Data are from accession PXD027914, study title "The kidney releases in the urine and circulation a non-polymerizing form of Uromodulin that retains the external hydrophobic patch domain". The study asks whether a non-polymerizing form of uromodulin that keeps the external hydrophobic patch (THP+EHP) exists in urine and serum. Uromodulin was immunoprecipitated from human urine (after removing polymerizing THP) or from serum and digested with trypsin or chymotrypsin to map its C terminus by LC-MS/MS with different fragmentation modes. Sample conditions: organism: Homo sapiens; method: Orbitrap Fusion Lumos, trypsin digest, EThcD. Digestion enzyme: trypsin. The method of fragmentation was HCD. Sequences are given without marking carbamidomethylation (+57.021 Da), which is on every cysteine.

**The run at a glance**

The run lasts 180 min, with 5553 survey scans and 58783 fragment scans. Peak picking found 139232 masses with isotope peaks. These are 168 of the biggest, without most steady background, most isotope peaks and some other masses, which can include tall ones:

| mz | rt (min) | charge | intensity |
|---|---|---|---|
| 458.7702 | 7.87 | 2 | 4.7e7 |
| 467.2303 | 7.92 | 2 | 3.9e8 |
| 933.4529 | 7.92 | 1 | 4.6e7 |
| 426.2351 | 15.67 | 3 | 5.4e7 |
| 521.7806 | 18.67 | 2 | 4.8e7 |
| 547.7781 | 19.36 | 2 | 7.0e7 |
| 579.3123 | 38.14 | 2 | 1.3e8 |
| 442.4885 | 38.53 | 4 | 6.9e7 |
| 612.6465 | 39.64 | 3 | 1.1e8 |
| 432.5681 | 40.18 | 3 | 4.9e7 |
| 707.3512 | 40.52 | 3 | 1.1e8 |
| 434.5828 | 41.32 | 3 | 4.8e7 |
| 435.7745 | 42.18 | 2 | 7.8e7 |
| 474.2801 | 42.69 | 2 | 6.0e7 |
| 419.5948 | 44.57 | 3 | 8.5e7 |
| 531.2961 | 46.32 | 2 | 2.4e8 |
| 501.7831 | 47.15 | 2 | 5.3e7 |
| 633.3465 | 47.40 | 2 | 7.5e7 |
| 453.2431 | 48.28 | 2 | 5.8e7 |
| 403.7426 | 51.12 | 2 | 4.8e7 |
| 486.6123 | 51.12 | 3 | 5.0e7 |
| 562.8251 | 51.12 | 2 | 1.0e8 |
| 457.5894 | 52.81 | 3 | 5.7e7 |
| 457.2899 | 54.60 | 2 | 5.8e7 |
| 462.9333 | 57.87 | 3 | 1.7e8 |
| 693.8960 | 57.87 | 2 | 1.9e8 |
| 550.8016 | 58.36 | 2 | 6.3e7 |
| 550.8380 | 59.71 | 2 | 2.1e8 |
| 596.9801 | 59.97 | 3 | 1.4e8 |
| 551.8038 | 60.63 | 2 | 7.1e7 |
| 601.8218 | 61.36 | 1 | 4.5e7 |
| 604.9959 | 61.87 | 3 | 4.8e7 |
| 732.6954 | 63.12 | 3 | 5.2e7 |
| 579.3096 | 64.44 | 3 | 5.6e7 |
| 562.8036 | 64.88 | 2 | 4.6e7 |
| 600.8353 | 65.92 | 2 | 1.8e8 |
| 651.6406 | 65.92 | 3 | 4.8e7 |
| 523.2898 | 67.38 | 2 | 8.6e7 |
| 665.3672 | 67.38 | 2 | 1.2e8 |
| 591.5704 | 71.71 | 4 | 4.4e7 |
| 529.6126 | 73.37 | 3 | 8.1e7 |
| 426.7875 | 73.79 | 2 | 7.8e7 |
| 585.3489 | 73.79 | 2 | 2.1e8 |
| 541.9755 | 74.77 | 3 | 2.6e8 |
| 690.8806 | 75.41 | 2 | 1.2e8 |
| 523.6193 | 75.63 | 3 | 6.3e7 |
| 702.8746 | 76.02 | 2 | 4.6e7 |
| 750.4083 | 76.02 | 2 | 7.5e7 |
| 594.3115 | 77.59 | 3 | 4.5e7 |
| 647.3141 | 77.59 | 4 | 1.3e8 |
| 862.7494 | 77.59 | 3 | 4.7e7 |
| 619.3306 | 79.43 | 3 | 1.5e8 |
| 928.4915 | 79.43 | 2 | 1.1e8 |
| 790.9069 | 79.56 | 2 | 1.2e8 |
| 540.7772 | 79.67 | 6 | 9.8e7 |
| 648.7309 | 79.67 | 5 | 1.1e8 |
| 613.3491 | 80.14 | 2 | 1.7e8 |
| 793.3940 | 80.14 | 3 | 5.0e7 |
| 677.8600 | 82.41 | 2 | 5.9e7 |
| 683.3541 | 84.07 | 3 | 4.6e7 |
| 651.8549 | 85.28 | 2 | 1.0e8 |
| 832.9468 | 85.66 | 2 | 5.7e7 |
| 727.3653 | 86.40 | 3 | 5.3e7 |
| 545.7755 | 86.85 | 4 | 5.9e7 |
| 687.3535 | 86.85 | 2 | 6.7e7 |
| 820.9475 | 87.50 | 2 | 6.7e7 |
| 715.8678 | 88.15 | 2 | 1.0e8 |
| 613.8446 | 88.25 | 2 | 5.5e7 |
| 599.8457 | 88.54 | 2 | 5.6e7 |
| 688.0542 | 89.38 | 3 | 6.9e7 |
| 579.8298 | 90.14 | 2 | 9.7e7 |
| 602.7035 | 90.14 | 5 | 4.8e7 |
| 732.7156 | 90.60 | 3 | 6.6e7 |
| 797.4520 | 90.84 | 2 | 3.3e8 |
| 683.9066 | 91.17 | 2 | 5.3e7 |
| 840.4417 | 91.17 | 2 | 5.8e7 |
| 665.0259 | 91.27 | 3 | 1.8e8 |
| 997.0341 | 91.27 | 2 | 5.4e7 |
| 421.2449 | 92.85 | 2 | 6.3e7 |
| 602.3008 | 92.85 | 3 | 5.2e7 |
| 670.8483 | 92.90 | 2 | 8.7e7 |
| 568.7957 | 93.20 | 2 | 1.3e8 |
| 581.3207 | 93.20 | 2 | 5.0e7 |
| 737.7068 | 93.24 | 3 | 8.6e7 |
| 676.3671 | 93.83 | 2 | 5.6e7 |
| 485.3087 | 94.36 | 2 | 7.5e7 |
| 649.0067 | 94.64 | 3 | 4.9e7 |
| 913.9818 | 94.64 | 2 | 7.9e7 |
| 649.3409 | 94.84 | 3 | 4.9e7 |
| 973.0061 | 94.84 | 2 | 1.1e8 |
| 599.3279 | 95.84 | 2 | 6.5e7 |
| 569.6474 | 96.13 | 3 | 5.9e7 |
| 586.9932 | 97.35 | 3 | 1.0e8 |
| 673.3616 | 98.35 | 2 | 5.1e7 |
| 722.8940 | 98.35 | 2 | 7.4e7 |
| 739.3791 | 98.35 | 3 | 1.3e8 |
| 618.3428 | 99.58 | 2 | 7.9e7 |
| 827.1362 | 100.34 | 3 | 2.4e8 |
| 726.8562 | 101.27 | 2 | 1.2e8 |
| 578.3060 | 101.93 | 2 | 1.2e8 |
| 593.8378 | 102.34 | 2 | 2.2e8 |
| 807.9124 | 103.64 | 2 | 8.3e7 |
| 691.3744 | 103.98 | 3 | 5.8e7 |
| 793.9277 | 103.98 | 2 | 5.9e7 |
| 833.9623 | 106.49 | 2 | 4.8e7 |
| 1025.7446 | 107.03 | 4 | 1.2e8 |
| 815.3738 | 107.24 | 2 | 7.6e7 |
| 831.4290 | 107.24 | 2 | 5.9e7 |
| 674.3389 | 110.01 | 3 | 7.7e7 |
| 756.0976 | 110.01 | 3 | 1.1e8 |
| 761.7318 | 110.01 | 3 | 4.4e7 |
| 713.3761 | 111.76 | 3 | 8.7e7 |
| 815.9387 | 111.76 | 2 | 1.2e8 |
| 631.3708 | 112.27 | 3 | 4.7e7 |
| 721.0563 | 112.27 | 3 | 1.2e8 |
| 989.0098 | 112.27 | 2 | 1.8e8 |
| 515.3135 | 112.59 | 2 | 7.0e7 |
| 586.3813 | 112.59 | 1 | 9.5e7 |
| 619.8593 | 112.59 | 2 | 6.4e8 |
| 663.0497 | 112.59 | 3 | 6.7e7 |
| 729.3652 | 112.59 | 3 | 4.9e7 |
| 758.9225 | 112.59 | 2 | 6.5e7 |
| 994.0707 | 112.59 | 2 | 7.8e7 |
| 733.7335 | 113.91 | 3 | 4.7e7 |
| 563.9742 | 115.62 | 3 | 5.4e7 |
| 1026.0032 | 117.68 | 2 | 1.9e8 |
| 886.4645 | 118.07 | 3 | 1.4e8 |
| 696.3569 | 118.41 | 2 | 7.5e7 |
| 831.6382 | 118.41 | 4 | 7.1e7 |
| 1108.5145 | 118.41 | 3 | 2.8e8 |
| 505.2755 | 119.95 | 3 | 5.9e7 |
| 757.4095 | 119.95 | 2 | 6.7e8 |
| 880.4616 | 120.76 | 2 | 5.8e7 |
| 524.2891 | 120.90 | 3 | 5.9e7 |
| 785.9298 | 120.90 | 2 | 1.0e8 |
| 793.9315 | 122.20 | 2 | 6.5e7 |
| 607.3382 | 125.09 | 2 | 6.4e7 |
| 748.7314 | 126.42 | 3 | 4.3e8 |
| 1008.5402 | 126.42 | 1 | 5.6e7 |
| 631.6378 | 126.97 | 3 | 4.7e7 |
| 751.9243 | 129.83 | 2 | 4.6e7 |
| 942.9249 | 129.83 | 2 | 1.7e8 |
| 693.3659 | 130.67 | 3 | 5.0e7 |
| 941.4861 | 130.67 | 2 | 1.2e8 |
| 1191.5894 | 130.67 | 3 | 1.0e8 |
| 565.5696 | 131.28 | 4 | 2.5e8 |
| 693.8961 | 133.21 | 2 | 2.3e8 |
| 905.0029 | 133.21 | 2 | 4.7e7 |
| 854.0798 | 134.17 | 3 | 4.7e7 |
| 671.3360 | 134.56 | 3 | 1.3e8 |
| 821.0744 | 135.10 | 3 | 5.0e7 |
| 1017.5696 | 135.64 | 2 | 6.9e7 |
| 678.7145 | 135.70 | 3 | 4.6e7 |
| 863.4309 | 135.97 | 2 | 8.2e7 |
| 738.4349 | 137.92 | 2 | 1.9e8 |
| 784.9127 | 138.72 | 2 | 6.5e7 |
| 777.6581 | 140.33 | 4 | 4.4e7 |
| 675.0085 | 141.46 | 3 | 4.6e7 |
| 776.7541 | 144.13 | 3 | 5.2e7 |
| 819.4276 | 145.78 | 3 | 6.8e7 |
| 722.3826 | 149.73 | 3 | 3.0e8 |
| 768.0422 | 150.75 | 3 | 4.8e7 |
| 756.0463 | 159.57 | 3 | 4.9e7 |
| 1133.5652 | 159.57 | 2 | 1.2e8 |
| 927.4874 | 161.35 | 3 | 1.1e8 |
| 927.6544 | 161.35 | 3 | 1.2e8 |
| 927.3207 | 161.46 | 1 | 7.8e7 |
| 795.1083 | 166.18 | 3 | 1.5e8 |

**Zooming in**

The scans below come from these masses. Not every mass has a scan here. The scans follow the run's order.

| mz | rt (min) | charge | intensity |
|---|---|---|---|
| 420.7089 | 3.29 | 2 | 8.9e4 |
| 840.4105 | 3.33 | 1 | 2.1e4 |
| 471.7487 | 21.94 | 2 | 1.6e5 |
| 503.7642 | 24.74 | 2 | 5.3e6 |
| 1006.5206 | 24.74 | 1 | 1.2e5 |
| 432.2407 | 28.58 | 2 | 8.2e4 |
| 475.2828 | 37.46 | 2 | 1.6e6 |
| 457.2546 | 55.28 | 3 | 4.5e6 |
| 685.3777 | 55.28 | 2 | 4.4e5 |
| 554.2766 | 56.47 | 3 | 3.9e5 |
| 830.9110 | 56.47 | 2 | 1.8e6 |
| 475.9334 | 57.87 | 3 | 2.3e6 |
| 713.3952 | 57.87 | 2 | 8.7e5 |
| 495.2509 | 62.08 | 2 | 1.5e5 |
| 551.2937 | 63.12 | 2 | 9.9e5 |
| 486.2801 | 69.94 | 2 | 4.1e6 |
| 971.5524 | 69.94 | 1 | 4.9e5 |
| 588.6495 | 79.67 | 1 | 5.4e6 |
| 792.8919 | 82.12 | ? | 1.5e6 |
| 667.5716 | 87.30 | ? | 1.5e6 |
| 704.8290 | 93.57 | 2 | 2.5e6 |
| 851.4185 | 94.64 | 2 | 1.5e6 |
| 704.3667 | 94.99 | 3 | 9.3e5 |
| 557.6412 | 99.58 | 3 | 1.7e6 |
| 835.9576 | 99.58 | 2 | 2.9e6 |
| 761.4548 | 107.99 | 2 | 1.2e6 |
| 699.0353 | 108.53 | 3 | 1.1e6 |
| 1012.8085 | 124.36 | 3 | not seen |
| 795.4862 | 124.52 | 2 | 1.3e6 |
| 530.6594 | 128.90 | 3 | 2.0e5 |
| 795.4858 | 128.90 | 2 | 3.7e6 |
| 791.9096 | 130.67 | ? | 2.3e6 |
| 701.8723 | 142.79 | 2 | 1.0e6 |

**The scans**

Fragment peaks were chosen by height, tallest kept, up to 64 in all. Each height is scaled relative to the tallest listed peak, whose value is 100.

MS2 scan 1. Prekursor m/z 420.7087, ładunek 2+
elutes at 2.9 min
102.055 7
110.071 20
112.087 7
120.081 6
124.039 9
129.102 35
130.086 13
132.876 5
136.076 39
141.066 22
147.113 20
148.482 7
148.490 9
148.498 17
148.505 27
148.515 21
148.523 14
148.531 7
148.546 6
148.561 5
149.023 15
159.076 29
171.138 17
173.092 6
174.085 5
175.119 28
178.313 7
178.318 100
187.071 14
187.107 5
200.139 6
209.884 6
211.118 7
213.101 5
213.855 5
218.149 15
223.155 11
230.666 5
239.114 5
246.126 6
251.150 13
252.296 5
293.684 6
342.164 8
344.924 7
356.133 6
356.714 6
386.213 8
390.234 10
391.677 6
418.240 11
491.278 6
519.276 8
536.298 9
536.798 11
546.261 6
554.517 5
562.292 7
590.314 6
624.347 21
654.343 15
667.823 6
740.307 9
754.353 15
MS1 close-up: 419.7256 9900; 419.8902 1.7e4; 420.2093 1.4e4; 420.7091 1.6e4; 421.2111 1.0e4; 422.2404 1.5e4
Explained peaks:
y1: 147.113
y2: 218.149
y4: 390.234
y5: 491.278
y6: 654.343
b2: 187.071
y1-H2O: 129.102
y1-NH3: 130.086
y2-H2O: 200.139
y4-NH3 2+: 187.107
a2: 159.076
imm E: 102.055
imm Y: 136.076
Peptide: GEYTTAAK
Match confidence: fairly high, 85%

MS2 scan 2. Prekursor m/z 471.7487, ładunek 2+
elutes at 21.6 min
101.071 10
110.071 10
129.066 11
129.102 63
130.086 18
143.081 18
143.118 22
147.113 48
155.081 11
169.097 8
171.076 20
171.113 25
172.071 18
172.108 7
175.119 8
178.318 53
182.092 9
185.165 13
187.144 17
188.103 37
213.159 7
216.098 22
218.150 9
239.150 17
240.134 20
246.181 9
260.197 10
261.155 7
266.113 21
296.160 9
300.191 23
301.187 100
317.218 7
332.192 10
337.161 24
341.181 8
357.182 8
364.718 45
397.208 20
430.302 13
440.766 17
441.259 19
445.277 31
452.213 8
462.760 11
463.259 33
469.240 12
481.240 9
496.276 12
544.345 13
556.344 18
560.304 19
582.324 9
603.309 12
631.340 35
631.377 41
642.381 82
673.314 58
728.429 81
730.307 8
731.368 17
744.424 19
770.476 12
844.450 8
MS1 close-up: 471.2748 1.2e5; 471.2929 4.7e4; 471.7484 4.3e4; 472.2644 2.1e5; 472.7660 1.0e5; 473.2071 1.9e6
Explained peaks:
y1: 147.113
y3: 332.192
y6: 673.314
y6 2+: 337.161
b2: 171.113
y1-H2O: 129.102
y1-NH3: 130.086
a2: 143.118
imm Q: 101.071
Peptide: GIVPDEQGK
Match confidence: low, 40%
Not ruled out: PDVANDALK, very low, 10%

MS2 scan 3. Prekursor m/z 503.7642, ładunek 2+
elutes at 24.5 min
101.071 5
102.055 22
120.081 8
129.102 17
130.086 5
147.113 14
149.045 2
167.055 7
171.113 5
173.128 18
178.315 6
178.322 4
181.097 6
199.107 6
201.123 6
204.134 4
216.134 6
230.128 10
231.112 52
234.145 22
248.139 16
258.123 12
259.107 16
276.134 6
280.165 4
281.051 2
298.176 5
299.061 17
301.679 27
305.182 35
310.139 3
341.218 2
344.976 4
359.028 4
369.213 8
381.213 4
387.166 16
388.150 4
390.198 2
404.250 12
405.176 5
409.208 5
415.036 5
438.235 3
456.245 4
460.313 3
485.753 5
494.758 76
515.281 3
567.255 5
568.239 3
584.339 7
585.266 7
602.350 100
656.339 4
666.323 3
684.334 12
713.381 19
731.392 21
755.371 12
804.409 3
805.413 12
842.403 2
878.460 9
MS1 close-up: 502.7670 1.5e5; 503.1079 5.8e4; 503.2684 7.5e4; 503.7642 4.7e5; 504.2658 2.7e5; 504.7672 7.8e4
Explained peaks:
y1: 147.113
y2: 234.145
y3: 305.182
y4: 404.250
y6: 602.350
y6 2+: 301.679
y7: 731.392
y8: 878.460
b2: 276.134
b3: 405.176
y1-H2O: 129.102
y1-NH3: 130.086
y2-H2O: 216.134
y6-H2O: 584.339
y7-H2O: 713.381
b2-H2O: 258.123
b2-NH3: 259.107
b3-H2O: 387.166
b3-NH3: 388.150
b5-H2O: 585.266
b6-H2O: 684.334
b7-H2O: 755.371
b8-H2O: 842.403
a1: 101.071
a2: 248.139
parent-H2O 2+: 494.758
VA internal: 171.113
TV-CO internal: 173.128
PT-H2O internal: 181.097
PT internal: 199.107
TV internal: 201.123
PTV-H2O internal: 280.165
PTV internal: 298.176
PTVA internal: 369.213
PTVAS internal: 456.245
imm E: 102.055
imm F: 120.081
Peptide: QFEPTVASK
Match confidence: high, 99%

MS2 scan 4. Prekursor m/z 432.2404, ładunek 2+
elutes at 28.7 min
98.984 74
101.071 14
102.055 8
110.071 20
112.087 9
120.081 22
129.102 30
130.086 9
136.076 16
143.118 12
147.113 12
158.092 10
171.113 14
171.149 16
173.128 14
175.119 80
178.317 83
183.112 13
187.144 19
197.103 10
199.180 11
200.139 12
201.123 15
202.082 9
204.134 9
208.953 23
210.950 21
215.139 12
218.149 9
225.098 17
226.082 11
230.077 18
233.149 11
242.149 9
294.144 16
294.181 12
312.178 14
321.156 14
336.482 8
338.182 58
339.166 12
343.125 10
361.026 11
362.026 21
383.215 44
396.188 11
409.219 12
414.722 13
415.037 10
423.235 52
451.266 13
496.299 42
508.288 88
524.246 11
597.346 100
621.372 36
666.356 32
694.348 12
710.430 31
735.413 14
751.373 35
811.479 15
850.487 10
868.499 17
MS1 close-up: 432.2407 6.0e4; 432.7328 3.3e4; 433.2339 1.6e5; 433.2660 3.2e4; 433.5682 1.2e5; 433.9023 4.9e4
Explained peaks:
y1: 175.119
y2: 338.182
y3: 451.266
y4: 508.288
y5: 621.372
y6: 735.413
y1-NH3: 158.092
y2-NH3: 321.156
b2-H2O: 225.098
b2-NH3: 226.082
b3-NH3: 339.166
b4-NH3: 396.188
a1: 101.071
parent-H2O 2+: 423.235
imm R-NH3: 112.087
imm Y: 136.076
Peptide: QNLGIYR
Match confidence: high, 98%
Apparently also in the isolation window: LGAVDAYR, 2+, precursor 432.73. Ions: b2 171.113, b3 242.149, y3 409.219, y4 524.246, y6 694.348, y7 751.373

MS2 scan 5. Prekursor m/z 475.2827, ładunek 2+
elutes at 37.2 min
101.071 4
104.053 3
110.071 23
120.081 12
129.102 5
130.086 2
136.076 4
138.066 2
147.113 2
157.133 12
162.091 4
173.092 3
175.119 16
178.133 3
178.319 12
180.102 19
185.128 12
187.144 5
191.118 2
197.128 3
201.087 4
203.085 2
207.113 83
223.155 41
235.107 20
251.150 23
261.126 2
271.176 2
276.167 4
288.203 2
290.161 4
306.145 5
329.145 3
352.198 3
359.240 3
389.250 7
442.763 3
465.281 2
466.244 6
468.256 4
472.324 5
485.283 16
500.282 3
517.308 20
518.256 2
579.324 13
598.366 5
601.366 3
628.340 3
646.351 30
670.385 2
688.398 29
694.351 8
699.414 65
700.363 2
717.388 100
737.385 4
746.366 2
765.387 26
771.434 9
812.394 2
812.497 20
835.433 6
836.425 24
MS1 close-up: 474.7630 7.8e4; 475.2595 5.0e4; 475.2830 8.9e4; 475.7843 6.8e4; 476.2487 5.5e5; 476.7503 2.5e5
Explained peaks:
y1: 175.119
y5: 485.283
y6: 598.366
y7: 699.414
y8: 812.497
b2: 251.150
b3: 352.198
b4: 465.281
y5-NH3: 468.256
a2: 223.155
imm H: 110.071
Peptide: HITLPGVGR
Match confidence: high, 99%
Apparently also in the isolation window: IM[Oxidation]SEIAIR, 2+, precursor 474.76. Ions: b2 261.126, y2 288.203, y3 359.240, y4 472.324, y5 601.366, y6 688.398, y7 835.433

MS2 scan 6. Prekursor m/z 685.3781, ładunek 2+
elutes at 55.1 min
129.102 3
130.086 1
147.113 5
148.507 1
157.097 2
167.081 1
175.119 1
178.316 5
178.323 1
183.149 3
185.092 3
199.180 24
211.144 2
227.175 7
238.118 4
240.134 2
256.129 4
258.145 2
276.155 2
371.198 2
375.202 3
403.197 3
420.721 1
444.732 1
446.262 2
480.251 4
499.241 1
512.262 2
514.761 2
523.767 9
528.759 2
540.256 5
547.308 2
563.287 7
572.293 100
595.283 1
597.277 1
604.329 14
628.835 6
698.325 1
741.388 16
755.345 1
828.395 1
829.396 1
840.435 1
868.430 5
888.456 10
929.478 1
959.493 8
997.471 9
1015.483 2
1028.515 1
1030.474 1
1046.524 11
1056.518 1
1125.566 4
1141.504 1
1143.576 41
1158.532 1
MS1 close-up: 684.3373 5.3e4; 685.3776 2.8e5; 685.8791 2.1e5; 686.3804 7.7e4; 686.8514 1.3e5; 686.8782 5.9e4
Explained peaks:
y1: 147.113
y2: 276.155
y4: 446.262
y5: 547.308
y6: 604.329
y7: 741.388
y7 2+: 371.198
y8: 888.456
y8 2+: 444.732
y9: 959.493
y9 2+: 480.251
y10: 1046.524
y10 2+: 523.767
y11: 1143.576
y11 2+: 572.293
y12 2+: 628.835
b2: 227.175
y1-H2O: 129.102
y1-NH3: 130.086
y2-H2O: 258.145
y10-H2O: 1028.515
y10-H2O 2+: 514.761
y11-H2O: 1125.566
y11-H2O 2+: 563.287
a2: 199.180
PS-CO internal: 157.097
PS-H2O internal: 167.081
LP-CO internal: 183.149
PS internal: 185.092
LP internal: 211.144
PSA-H2O internal: 238.118
PSA internal: 256.129
PSAF internal: 403.197
PSAFH internal: 540.256
PSAFHG internal: 597.277
Peptide: LLPSAFHGTGLEK
Match confidence: high, 99%

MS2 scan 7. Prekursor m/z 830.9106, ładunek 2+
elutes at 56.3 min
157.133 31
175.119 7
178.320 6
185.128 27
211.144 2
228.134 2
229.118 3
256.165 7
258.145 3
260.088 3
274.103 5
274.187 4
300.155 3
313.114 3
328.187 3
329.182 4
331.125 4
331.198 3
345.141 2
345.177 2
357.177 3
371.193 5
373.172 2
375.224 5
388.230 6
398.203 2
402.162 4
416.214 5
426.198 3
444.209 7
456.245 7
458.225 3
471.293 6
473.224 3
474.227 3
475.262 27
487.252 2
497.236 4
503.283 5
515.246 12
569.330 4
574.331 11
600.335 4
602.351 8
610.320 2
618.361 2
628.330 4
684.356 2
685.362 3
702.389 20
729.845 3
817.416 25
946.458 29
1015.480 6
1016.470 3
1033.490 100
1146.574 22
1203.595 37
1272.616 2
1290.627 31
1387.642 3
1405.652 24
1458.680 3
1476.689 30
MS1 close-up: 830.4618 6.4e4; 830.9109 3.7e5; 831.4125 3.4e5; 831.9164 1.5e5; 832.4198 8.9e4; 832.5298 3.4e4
Explained peaks:
y1: 175.119
y2: 274.187
y3: 388.230
y4: 475.262
y5: 574.331
y6: 702.389
y7: 817.416
y8: 946.458
y9: 1033.490
y10: 1146.574
y11: 1203.595
y12: 1290.627
y13: 1405.652
y14: 1476.689
b2: 185.128
b3: 256.165
b4: 371.193
b5: 458.225
b6: 515.246
b7: 628.330
b14: 1387.642
y6-NH3: 685.362
y9-H2O: 1015.480
y9-NH3: 1016.470
y12-H2O: 1272.616
y14-H2O: 1458.680
y14-H2O 2+: 729.845
b6-H2O: 497.236
b7-H2O: 610.320
a2: 157.133
a6: 487.252
a7: 600.335
QV internal: 228.134
SGL internal: 258.145
DSG internal: 260.088
ADS internal: 274.103
IAD internal: 300.155
ADSG internal: 331.125
SGLS internal: 345.177
DSGL internal: 373.172
Peptide: AIADSGLSEDQVSNVR
Match confidence: high, 99%

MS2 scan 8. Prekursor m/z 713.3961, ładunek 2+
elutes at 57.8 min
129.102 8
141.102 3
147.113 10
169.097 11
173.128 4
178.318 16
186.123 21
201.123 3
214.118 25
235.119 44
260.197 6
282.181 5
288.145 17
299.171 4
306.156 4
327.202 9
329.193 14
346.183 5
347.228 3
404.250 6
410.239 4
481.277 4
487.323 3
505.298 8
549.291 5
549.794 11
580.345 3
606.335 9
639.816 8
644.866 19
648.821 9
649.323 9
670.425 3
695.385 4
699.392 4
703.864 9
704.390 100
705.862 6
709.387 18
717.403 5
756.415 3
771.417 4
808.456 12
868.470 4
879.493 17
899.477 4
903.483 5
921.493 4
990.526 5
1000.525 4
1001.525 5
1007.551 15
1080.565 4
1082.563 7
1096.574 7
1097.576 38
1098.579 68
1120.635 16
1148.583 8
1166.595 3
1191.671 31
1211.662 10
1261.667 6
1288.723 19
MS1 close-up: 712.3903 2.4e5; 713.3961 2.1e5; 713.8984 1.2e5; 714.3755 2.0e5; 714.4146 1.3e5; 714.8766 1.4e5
Explained peaks:
y1: 147.113
y2: 260.197
y3: 347.228
y4: 404.250
y5: 505.298
y7: 709.387
y8: 808.456
y9: 879.493
y10: 1007.551
y11: 1120.635
y12: 1191.671
y13: 1288.723
y13 2+: 644.866
b2: 235.119
b3: 306.156
b7: 717.403
b9: 921.493
b12: 1166.595
y1-H2O: 129.102
y10-NH3: 990.526
b3-H2O: 288.145
b7-H2O: 699.392
b8-H2O: 756.415
b9-H2O: 903.483
b12-H2O: 1148.583
b13-H2O: 1261.667
parent-H2O 2+: 704.390
PA-CO internal: 141.102
PA internal: 169.097
SL-CO internal: 173.128
SL internal: 201.123
PAI internal: 282.181
QAV internal: 299.171
PAIQ internal: 410.239
PAIQA internal: 481.277
PAIQAV internal: 580.345
Peptide: HPAIQAVGFTGSLK
Match confidence: high, 99%

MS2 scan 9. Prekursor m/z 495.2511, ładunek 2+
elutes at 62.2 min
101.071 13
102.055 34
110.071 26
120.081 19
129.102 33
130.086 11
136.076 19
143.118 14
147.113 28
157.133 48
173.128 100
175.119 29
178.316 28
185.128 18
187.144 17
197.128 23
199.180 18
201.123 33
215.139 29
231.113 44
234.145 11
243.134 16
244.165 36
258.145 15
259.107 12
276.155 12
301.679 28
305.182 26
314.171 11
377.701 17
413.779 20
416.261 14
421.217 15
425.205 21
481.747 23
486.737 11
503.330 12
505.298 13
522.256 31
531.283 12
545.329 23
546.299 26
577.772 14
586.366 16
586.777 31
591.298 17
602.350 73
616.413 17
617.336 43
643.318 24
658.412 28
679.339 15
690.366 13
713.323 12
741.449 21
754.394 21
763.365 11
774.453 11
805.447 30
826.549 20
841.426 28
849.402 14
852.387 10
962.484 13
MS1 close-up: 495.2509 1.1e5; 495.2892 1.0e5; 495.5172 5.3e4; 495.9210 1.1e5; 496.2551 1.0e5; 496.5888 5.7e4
Relative to scan 3, this peptide measures about 17.03 Da lighter. The peaks in common include scan 3's y1, y2, y3, y6 and y6 2+. Moved by the same mass: that scan's b2 to 259.107.
Explained peaks:
y1: 147.113
y2: 234.145
y3: 305.182
y5: 505.298
y6: 602.350
y6 2+: 301.679
b2: 259.107
y1-H2O: 129.102
y1-NH3: 130.086
a2: 231.113
parent-NH3 2+: 486.737
imm Q: 101.071
imm E: 102.055
imm F: 120.081
Peptide: [Gln->pyro-Glu]-QFEPTVASK
Match confidence: high, 99%
Apparently also in the isolation window: SLIEAMSHAGISNR, 3+, precursor 495.92. Ions: y1 175.119, b2 201.123, y5 546.299, y6 617.336, y7 754.394, y8 841.426

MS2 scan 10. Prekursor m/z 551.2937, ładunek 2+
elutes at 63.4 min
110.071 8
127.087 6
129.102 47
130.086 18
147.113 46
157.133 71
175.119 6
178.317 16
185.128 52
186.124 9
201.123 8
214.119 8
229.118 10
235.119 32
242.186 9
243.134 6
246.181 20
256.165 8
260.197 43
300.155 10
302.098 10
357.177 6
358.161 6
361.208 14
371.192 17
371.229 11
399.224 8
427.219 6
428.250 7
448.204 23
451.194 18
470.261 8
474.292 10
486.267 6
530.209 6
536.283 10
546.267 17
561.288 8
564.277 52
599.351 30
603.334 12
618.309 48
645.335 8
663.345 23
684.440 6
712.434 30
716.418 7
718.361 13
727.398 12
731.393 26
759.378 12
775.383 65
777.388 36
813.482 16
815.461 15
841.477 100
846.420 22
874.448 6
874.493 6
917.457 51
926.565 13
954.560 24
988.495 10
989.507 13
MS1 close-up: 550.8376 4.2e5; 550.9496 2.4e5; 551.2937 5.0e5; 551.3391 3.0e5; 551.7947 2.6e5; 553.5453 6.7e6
Explained peaks:
y1: 147.113
y5: 603.334
y6: 718.361
y7: 846.420
y8: 917.457
y9: 988.495
b2: 185.128
b3: 256.165
y1-H2O: 129.102
y1-NH3: 130.086
a2: 157.133
QDL internal: 357.177
Peptide: IAAQDLDLDK
Match confidence: fairly high, 90%
Not ruled out: IAAQDLDDLK, very low, 5%
Apparently also in the isolation window: HPSEIVNVGDEIDVK, 3+, precursor 550.95. Ions: b2 235.119, y2 246.181, y3 361.208, b4 451.194, y4 474.292, b5 564.277, b6 663.345, y7 775.383, b7 777.388, y8 874.448

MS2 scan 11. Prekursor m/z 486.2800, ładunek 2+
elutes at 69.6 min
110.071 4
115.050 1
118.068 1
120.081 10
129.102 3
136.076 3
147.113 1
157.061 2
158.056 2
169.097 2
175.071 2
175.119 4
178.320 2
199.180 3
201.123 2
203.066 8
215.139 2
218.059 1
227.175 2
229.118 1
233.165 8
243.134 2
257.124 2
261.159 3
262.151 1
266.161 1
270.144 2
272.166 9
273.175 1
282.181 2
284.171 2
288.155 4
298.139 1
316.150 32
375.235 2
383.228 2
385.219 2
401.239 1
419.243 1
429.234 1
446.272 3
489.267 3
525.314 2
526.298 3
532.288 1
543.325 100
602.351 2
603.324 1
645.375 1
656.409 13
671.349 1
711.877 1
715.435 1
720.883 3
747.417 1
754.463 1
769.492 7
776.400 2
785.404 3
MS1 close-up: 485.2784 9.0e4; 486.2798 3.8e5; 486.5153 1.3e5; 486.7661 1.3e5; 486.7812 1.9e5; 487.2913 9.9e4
Explained peaks:
y1: 175.119
y2: 262.151
y3: 375.235
y4: 446.272
y5: 543.325
y5 2+: 272.166
y6: 656.409
y7: 769.492
b2: 203.066
b3: 316.150
b4: 429.234
y5-H2O: 525.314
y5-NH3: 526.298
b3-H2O: 298.139
a2: 175.071
a3: 288.155
a4: 401.239
PA internal: 169.097
LL-CO internal: 199.180
LS internal: 201.123
LL internal: 227.175
DL internal: 229.118
LPA internal: 282.181
Peptide: SDLLPALSR
Match confidence: high, 99%

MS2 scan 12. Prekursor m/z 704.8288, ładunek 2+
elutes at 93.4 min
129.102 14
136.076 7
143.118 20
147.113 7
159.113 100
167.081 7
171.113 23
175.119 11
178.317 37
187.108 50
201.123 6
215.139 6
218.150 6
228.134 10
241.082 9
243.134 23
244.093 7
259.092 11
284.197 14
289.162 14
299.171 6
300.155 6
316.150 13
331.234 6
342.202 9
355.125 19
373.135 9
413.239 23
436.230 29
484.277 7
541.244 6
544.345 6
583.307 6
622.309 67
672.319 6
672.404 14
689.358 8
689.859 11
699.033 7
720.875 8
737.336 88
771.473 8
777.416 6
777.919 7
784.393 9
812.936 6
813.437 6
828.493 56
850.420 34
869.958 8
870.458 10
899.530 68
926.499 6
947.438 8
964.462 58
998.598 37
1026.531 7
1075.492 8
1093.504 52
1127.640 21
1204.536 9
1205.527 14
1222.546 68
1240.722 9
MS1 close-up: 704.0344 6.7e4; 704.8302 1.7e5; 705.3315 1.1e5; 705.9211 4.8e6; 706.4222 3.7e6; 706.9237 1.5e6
Explained peaks:
y1: 175.119
y2: 289.162
y3: 436.230
y4: 622.309
y5: 737.336
y6: 850.420
y7: 964.462
y8: 1093.504
y9: 1222.546
b2: 187.108
b3: 316.150
b6: 672.319
y7-NH3: 947.438
y8-H2O: 1075.492
y9-H2O: 1204.536
y9-NH3: 1205.527
a2: 159.113
NL internal: 228.134
EE-H2O internal: 241.082
EN internal: 244.093
EE internal: 259.092
EEN-H2O internal: 355.125
EEN internal: 373.135
Peptide: SVEENLDWFNR
Match confidence: high, 99%

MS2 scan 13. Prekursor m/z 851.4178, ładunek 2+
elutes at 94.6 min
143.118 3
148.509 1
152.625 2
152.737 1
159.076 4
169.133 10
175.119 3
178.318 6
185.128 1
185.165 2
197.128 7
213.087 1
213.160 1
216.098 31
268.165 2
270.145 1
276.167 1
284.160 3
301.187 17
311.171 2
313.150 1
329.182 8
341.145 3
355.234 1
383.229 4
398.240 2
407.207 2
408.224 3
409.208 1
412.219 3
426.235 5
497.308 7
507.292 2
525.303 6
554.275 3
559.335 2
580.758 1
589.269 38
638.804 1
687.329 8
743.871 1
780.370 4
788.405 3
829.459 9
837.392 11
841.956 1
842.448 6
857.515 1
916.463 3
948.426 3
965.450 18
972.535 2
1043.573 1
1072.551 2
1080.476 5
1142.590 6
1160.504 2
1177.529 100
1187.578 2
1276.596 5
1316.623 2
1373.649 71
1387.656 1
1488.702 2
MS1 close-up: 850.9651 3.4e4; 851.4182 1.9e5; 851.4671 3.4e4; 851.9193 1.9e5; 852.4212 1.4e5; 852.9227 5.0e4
Explained peaks:
y1: 175.119
y2: 276.167
y3: 407.207
y4: 554.275
y6: 780.370
y7: 837.392
y8: 965.450
y9: 1080.476
y10: 1177.529
y10 2+: 589.269
y11: 1276.596
y11 2+: 638.804
y12: 1373.649
y12 2+: 687.329
y13 2+: 743.871
b2: 159.076
b3: 216.098
b4: 329.182
b5: 426.235
b6: 525.303
y8-NH3: 948.426
y10-NH3: 1160.504
y10-NH3 2+: 580.758
b4-H2O: 311.171
b5-H2O: 408.224
b6-H2O: 507.292
a4: 301.187
a5: 398.240
a6: 497.308
PV-CO internal: 169.133
PV internal: 197.128
PD internal: 213.087
GLP internal: 268.165
PDQ internal: 341.145
PVPD internal: 409.208
Peptide: SAGLPVPDQGPEFMTR
Match confidence: high, 99%

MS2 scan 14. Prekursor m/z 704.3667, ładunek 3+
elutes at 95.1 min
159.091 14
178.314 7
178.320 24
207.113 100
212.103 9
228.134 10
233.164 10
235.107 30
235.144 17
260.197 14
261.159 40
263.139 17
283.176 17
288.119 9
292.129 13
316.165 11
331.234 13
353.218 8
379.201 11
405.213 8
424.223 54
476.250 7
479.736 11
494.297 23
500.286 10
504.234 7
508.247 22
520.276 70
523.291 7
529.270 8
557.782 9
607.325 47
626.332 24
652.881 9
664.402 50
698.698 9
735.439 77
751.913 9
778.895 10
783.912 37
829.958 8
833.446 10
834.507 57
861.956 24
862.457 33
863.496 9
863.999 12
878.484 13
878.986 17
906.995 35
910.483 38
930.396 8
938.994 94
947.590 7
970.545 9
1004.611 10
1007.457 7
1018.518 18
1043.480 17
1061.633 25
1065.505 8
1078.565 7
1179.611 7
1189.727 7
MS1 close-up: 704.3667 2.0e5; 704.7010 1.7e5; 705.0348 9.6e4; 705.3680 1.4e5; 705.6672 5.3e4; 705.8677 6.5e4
Explained peaks:
y2: 260.197
y3: 331.234
y4: 494.297
y6: 664.402
y7: 735.439
y8: 834.507
y9: 947.590
y10: 1004.611
y11: 1061.633
y12: 1189.727
y13 2+: 652.881
y15 2+: 783.912
y16 2+: 833.446
y17 2+: 861.956
y18 2+: 910.483
y18 3+: 607.325
y19 2+: 938.994
y19 3+: 626.332
b2: 235.107
b3: 292.129
y15-CH4SO 2+: 751.913
y17-CH4SO 2+: 829.958
y18-CH4SO 2+: 878.484
y19-CH4SO 2+: 906.995
b11-CH4SO: 1043.480
a2: 207.113
GPG internal: 212.103
GGI internal: 228.134
AGIY internal: 405.213
y17 2+ isotope: 862.457
y18-CH4SO 2+ isotope: 878.986
Peptide: AYGPGVM[Oxidation]DDKGGIVAGIYALK
Match confidence: high, 99%

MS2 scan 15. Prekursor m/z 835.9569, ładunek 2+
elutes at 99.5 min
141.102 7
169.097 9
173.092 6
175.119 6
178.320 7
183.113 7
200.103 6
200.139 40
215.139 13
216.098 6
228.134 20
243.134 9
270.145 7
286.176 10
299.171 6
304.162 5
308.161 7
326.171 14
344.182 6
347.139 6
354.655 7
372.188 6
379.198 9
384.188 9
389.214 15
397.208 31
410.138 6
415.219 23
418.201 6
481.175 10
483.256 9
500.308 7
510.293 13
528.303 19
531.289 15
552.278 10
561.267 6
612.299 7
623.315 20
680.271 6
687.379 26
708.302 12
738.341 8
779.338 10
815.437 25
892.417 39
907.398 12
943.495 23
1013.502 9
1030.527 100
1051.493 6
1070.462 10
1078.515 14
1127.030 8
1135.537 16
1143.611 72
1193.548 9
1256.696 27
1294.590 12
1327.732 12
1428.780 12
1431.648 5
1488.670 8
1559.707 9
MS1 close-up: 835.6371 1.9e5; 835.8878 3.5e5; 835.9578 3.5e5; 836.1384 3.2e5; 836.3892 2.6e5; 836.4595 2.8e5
Explained peaks:
y1: 175.119
y2: 304.162
y4: 531.289
y6: 687.379
y7: 815.437
y8: 943.495
y9: 1030.527
y10: 1143.611
y11: 1256.696
y12: 1327.732
y13: 1428.780
b2: 243.134
b3: 344.182
b4: 415.219
b5: 528.303
y9-NH3: 1013.502
b3-H2O: 326.171
b4-H2O: 397.208
b5-H2O: 510.293
a2: 215.139
a5: 500.308
TA internal: 173.092
SQ internal: 216.098
ITA internal: 286.176
Peptide: EITALLSQQGVNLER
Match confidence: high, 99%
Apparently also in the isolation window: NLADFM[Oxidation]AQYPATNVEVAGHTDSVGPDAYNQK, 4+, precursor 835.64. Ions: b2 228.134, b3 299.171, y3 389.214, y4 552.278, b5 561.267, y5 623.315, b6 708.302, y6 738.341, b7 779.338, y8 892.417, b8 907.398, b9 1070.462, y10 1078.515, y11 1193.548, y12 1294.590, y13 1431.648, y14 1488.670, y15 1559.707

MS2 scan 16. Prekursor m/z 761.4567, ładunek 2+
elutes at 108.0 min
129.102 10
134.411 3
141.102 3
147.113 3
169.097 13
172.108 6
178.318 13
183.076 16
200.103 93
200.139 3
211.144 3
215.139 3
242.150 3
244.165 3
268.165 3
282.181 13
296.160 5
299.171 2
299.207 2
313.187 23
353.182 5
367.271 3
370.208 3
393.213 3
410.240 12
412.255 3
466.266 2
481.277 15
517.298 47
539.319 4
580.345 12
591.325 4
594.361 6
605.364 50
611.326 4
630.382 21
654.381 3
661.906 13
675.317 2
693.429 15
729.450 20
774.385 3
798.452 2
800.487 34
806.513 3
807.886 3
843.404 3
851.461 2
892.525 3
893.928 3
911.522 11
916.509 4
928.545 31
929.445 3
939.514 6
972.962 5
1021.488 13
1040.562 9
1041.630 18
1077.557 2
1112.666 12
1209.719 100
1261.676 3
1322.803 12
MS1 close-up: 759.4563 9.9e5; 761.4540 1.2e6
Explained peaks:
y1: 147.113
y5: 517.298
y6: 630.382
y7: 729.450
y8: 800.487
y9: 928.545
y10: 1041.630
y11: 1112.666
y12: 1209.719
y12 2+: 605.364
y13: 1322.803
y13 2+: 661.906
b2: 200.103
b3: 313.187
b4: 410.240
b5: 481.277
b6: 594.361
b9: 892.525
y1-H2O: 129.102
y9-NH3: 911.522
b2-NH3: 183.076
b3-NH3: 296.160
b4-NH3: 393.213
a2: 172.108
PA-CO internal: 141.102
PA internal: 169.097
LP internal: 211.144
QL internal: 242.150
LPA internal: 282.181
QAV internal: 299.171
LQAV internal: 412.255
PALQAV internal: 580.345
Peptide: AQLPALQAVLPSSVK
Match confidence: high, 99%
Apparently also in the isolation window: QALGLTGDLPELAKP, 2+, precursor 761.93. Ions: y2 244.165, b4 370.208, y6 654.381, y9 939.514, y10 1040.562

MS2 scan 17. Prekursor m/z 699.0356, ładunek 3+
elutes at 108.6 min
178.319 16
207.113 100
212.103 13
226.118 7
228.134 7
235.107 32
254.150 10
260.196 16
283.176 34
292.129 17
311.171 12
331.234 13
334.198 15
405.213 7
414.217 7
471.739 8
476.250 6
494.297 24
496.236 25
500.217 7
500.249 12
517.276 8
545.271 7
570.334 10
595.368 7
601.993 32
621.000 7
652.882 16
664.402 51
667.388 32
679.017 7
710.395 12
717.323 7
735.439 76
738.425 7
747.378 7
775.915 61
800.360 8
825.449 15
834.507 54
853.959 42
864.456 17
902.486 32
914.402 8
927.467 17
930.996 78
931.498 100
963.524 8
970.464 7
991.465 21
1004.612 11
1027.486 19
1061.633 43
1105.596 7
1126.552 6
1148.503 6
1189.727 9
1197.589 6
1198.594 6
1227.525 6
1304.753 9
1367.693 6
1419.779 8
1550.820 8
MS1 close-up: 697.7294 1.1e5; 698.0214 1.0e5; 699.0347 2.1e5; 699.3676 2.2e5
Against scan 14, this peptide measures about 15.99 Da lighter. Recurring here: scan 14's y4, y6, y7, y8, y10, y11, y12 and y13 2+. Moved by the same mass, divided by the ion's charge: that scan's y15 2+ to 775.915, y16 2+ to 825.449, y17 2+ to 853.959, y18 2+ to 902.486, y18 3+ to 601.993.
Explained peaks:
y2: 260.196
y3: 331.234
y4: 494.297
y6: 664.402
y7: 735.439
y8: 834.507
y10: 1004.612
y11: 1061.633
y12: 1189.727
y12 2+: 595.368
y13: 1304.753
y13 2+: 652.882
y14: 1419.779
y14 2+: 710.395
y15: 1550.820
y15 2+: 775.915
y16 2+: 825.449
y17 2+: 853.959
y18 2+: 902.486
y18 3+: 601.993
y19 2+: 930.996
y19 3+: 621.000
b2: 235.107
b3: 292.129
b6: 545.271
b12: 1148.503
a2: 207.113
a6: 517.276
GPG internal: 212.103
GGI internal: 228.134
PGV internal: 254.150
GPGV internal: 311.171
AGIY internal: 405.213
PGVMD internal: 500.217
y19 2+ isotope: 931.498
Peptide: AYGPGVMDDKGGIVAGIYALK
Match confidence: high, 99%

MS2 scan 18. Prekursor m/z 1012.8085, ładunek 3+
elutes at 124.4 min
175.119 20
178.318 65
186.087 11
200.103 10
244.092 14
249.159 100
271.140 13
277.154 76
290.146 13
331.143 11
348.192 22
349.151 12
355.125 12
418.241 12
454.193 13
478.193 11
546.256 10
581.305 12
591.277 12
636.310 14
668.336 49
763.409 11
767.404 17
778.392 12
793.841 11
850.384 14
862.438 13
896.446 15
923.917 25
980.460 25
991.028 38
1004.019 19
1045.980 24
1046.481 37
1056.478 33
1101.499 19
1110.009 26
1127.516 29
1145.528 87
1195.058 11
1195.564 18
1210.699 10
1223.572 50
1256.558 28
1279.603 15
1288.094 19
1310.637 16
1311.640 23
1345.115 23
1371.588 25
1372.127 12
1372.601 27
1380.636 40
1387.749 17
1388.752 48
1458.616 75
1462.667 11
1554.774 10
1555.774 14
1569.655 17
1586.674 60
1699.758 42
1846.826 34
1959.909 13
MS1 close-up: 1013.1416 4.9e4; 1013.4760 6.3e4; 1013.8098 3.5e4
Explained peaks:
y1: 175.119
y2: 290.146
y3: 418.241
y4: 581.305
y5: 668.336
y6: 767.404
y7: 896.446
y8: 1056.478
y9: 1127.516
y10: 1256.558
y11: 1371.588
y12: 1458.616
y13: 1586.674
y13 2+: 793.841
y14: 1699.758
y14 2+: 850.384
y15: 1846.826
y15 2+: 923.917
y16: 1959.909
y16 2+: 980.460
y17 2+: 1045.980
y18 2+: 1110.009
y19 2+: 1145.528
y20 2+: 1195.058
y21 2+: 1223.572
y22 2+: 1288.094
y23 2+: 1345.115
y24 2+: 1380.636
b2: 277.154
b3: 348.192
b5: 591.277
y13-NH3: 1569.655
y18-NH3 2+: 1101.499
y24-NH3 2+: 1372.127
a2: 249.159
AN internal: 186.087
AQ internal: 200.103
NE internal: 244.092
AQM internal: 331.143
YAN internal: 349.151
YANE internal: 478.193
y17 2+ isotope: 1046.481
y20 2+ isotope: 1195.564
y11 isotope: 1372.601
Peptide: IYANEGVAQMLFLQSDEACEVSYKDR
Match confidence: high, 99%

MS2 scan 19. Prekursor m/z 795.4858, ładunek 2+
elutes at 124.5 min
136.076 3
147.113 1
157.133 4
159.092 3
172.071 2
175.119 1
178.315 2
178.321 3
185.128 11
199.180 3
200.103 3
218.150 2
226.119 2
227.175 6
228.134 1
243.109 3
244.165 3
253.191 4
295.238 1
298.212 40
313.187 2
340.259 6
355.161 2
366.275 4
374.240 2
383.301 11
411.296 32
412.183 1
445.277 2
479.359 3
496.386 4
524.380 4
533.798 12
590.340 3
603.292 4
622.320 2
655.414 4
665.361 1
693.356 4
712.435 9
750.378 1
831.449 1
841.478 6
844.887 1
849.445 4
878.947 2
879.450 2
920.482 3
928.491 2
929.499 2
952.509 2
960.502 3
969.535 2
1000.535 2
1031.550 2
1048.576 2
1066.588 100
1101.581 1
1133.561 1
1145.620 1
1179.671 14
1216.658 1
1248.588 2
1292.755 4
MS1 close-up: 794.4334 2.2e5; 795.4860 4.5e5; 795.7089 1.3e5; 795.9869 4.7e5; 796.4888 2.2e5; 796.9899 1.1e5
Explained peaks:
y1: 147.113
y4: 374.240
y5: 445.277
y7: 655.414
y8: 712.435
y9: 841.478
y10: 969.535
y11: 1066.588
y11 2+: 533.798
y12: 1179.671
y12 2+: 590.340
y13: 1292.755
b2: 185.128
b3: 298.212
b4: 411.296
b5: 524.380
y10-NH3: 952.509
y11-H2O: 1048.576
a2: 157.133
a4: 383.301
a5: 496.386
LL-CO internal: 199.180
PQ internal: 226.119
LL internal: 227.175
AVG internal: 228.134
LLL internal: 340.259
PQE internal: 355.161
PQEG internal: 412.183
PQEGPL internal: 622.320
Peptide: IALLLPQEGPLAAVGK
Match confidence: high, 99%

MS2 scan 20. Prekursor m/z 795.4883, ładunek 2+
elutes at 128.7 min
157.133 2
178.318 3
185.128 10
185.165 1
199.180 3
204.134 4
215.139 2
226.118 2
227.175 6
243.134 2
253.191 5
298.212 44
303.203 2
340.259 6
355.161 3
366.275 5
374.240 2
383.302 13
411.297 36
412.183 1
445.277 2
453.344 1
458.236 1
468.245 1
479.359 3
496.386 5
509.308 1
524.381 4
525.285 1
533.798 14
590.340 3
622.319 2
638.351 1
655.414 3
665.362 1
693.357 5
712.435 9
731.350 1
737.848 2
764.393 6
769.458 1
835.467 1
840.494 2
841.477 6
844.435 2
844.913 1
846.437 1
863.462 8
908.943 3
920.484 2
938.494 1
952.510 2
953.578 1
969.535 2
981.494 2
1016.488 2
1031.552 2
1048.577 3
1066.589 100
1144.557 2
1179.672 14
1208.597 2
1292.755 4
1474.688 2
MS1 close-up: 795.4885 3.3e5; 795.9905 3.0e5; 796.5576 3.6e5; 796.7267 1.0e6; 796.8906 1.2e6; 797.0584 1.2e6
The same precursor as scan 19, but 4 min later. Shared peaks include that scan's y8, y9, y10, y11, y11 2+, y12, y12 2+ and y13.
Explained peaks:
y2: 204.134
y3: 303.203
y4: 374.240
y5: 445.277
y7: 655.414
y8: 712.435
y9: 841.477
y10: 969.535
y11: 1066.589
y11 2+: 533.798
y12: 1179.672
y12 2+: 590.340
y13: 1292.755
b2: 185.128
b3: 298.212
b4: 411.297
b5: 524.381
y10-NH3: 952.510
y11-H2O: 1048.577
y11-NH3 2+: 525.285
a2: 157.133
a4: 383.302
a5: 496.386
LL-CO internal: 199.180
PQ internal: 226.118
LL internal: 227.175
LLL internal: 340.259
PQE internal: 355.161
PQEG internal: 412.183
LPQE internal: 468.245
PLAAVG internal: 509.308
PQEGPL internal: 622.319
Peptide: IALLLPQEGPLAAVGK
Match confidence: high, 99%

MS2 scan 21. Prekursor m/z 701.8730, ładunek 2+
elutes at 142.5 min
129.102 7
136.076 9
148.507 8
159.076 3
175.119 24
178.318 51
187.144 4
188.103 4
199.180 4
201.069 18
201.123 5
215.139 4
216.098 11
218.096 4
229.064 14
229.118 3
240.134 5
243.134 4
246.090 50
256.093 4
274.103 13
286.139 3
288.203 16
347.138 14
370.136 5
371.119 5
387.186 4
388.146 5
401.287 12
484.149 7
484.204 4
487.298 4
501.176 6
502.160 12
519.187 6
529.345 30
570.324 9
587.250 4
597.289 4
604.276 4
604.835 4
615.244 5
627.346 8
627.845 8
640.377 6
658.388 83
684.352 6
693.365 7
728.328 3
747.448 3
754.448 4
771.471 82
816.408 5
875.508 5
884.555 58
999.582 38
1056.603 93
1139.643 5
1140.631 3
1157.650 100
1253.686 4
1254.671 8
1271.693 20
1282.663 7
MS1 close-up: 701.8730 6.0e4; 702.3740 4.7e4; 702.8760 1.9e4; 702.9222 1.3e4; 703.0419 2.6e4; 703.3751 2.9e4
Explained peaks:
y1: 175.119
y2: 288.203
y3: 401.287
y4: 529.345
y5: 658.388
y6: 771.471
y7: 884.555
y8: 999.582
y9: 1056.603
y10: 1157.650
y11: 1271.693
b2: 246.090
b3: 347.138
b5: 519.187
y5-H2O: 640.377
y6-NH3: 754.448
y10-H2O: 1139.643
y10-NH3: 1140.631
y10-H2O 2+: 570.324
y11-H2O: 1253.686
y11-NH3: 1254.671
y11-H2O 2+: 627.346
b2-NH3: 229.064
b5-H2O: 501.176
b5-NH3: 502.160
b6-NH3: 615.244
b7-NH3: 728.328
a2: 218.096
TG internal: 159.076
NT-CO internal: 188.103
DL-CO internal: 201.123
LE-CO internal: 215.139
NT internal: 216.098
DL internal: 229.118
LE internal: 243.134
TGD-H2O internal: 256.093
TGD internal: 274.103
GDL internal: 286.139
TGDL internal: 387.186
NTGD internal: 388.146
y11-H2O 2+ isotope: 627.845
Peptide: MNTGDLLEQLLR
Match confidence: high, 99%

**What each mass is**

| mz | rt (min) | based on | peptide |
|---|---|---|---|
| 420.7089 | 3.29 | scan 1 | GEYTTAAK |
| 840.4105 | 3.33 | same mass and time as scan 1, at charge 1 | GEYTTAAK |
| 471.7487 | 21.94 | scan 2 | GIVPDEQGK (only a guess) |
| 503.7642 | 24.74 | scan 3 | QFEPTVASK |
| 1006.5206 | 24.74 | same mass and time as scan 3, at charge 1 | QFEPTVASK |
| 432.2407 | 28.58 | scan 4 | QNLGIYR |
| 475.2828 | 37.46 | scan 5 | HITLPGVGR |
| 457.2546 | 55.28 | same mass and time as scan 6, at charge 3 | LLPSAFHGTGLEK |
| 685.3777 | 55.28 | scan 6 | LLPSAFHGTGLEK |
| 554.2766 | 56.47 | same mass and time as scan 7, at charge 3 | AIADSGLSEDQVSNVR |
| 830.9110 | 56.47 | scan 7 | AIADSGLSEDQVSNVR |
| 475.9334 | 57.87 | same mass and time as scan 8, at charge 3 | HPAIQAVGFTGSLK |
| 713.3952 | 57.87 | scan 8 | HPAIQAVGFTGSLK |
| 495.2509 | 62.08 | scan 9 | [Gln->pyro-Glu]-QFEPTVASK |
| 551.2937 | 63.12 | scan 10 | IAAQDLDLDK |
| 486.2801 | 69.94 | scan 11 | SDLLPALSR |
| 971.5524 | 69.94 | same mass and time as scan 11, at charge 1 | SDLLPALSR |
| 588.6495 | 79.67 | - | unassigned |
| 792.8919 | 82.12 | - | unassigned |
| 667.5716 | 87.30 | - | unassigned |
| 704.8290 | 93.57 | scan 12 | SVEENLDWFNR |
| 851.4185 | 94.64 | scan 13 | SAGLPVPDQGPEFMTR |
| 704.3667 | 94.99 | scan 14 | AYGPGVM[Oxidation]DDKGGIVAGIYALK |
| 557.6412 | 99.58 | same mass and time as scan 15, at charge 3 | EITALLSQQGVNLER |
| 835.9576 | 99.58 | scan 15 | EITALLSQQGVNLER |
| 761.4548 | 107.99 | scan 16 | AQLPALQAVLPSSVK |
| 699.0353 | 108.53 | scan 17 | AYGPGVMDDKGGIVAGIYALK |
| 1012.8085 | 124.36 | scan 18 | IYANEGVAQMLFLQSDEACEVSYKDR |
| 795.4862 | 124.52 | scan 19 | IALLLPQEGPLAAVGK |
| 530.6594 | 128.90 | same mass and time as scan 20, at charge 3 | IALLLPQEGPLAAVGK |
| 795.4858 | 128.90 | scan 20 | IALLLPQEGPLAAVGK |
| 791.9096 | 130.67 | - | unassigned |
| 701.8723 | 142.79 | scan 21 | MNTGDLLEQLLR |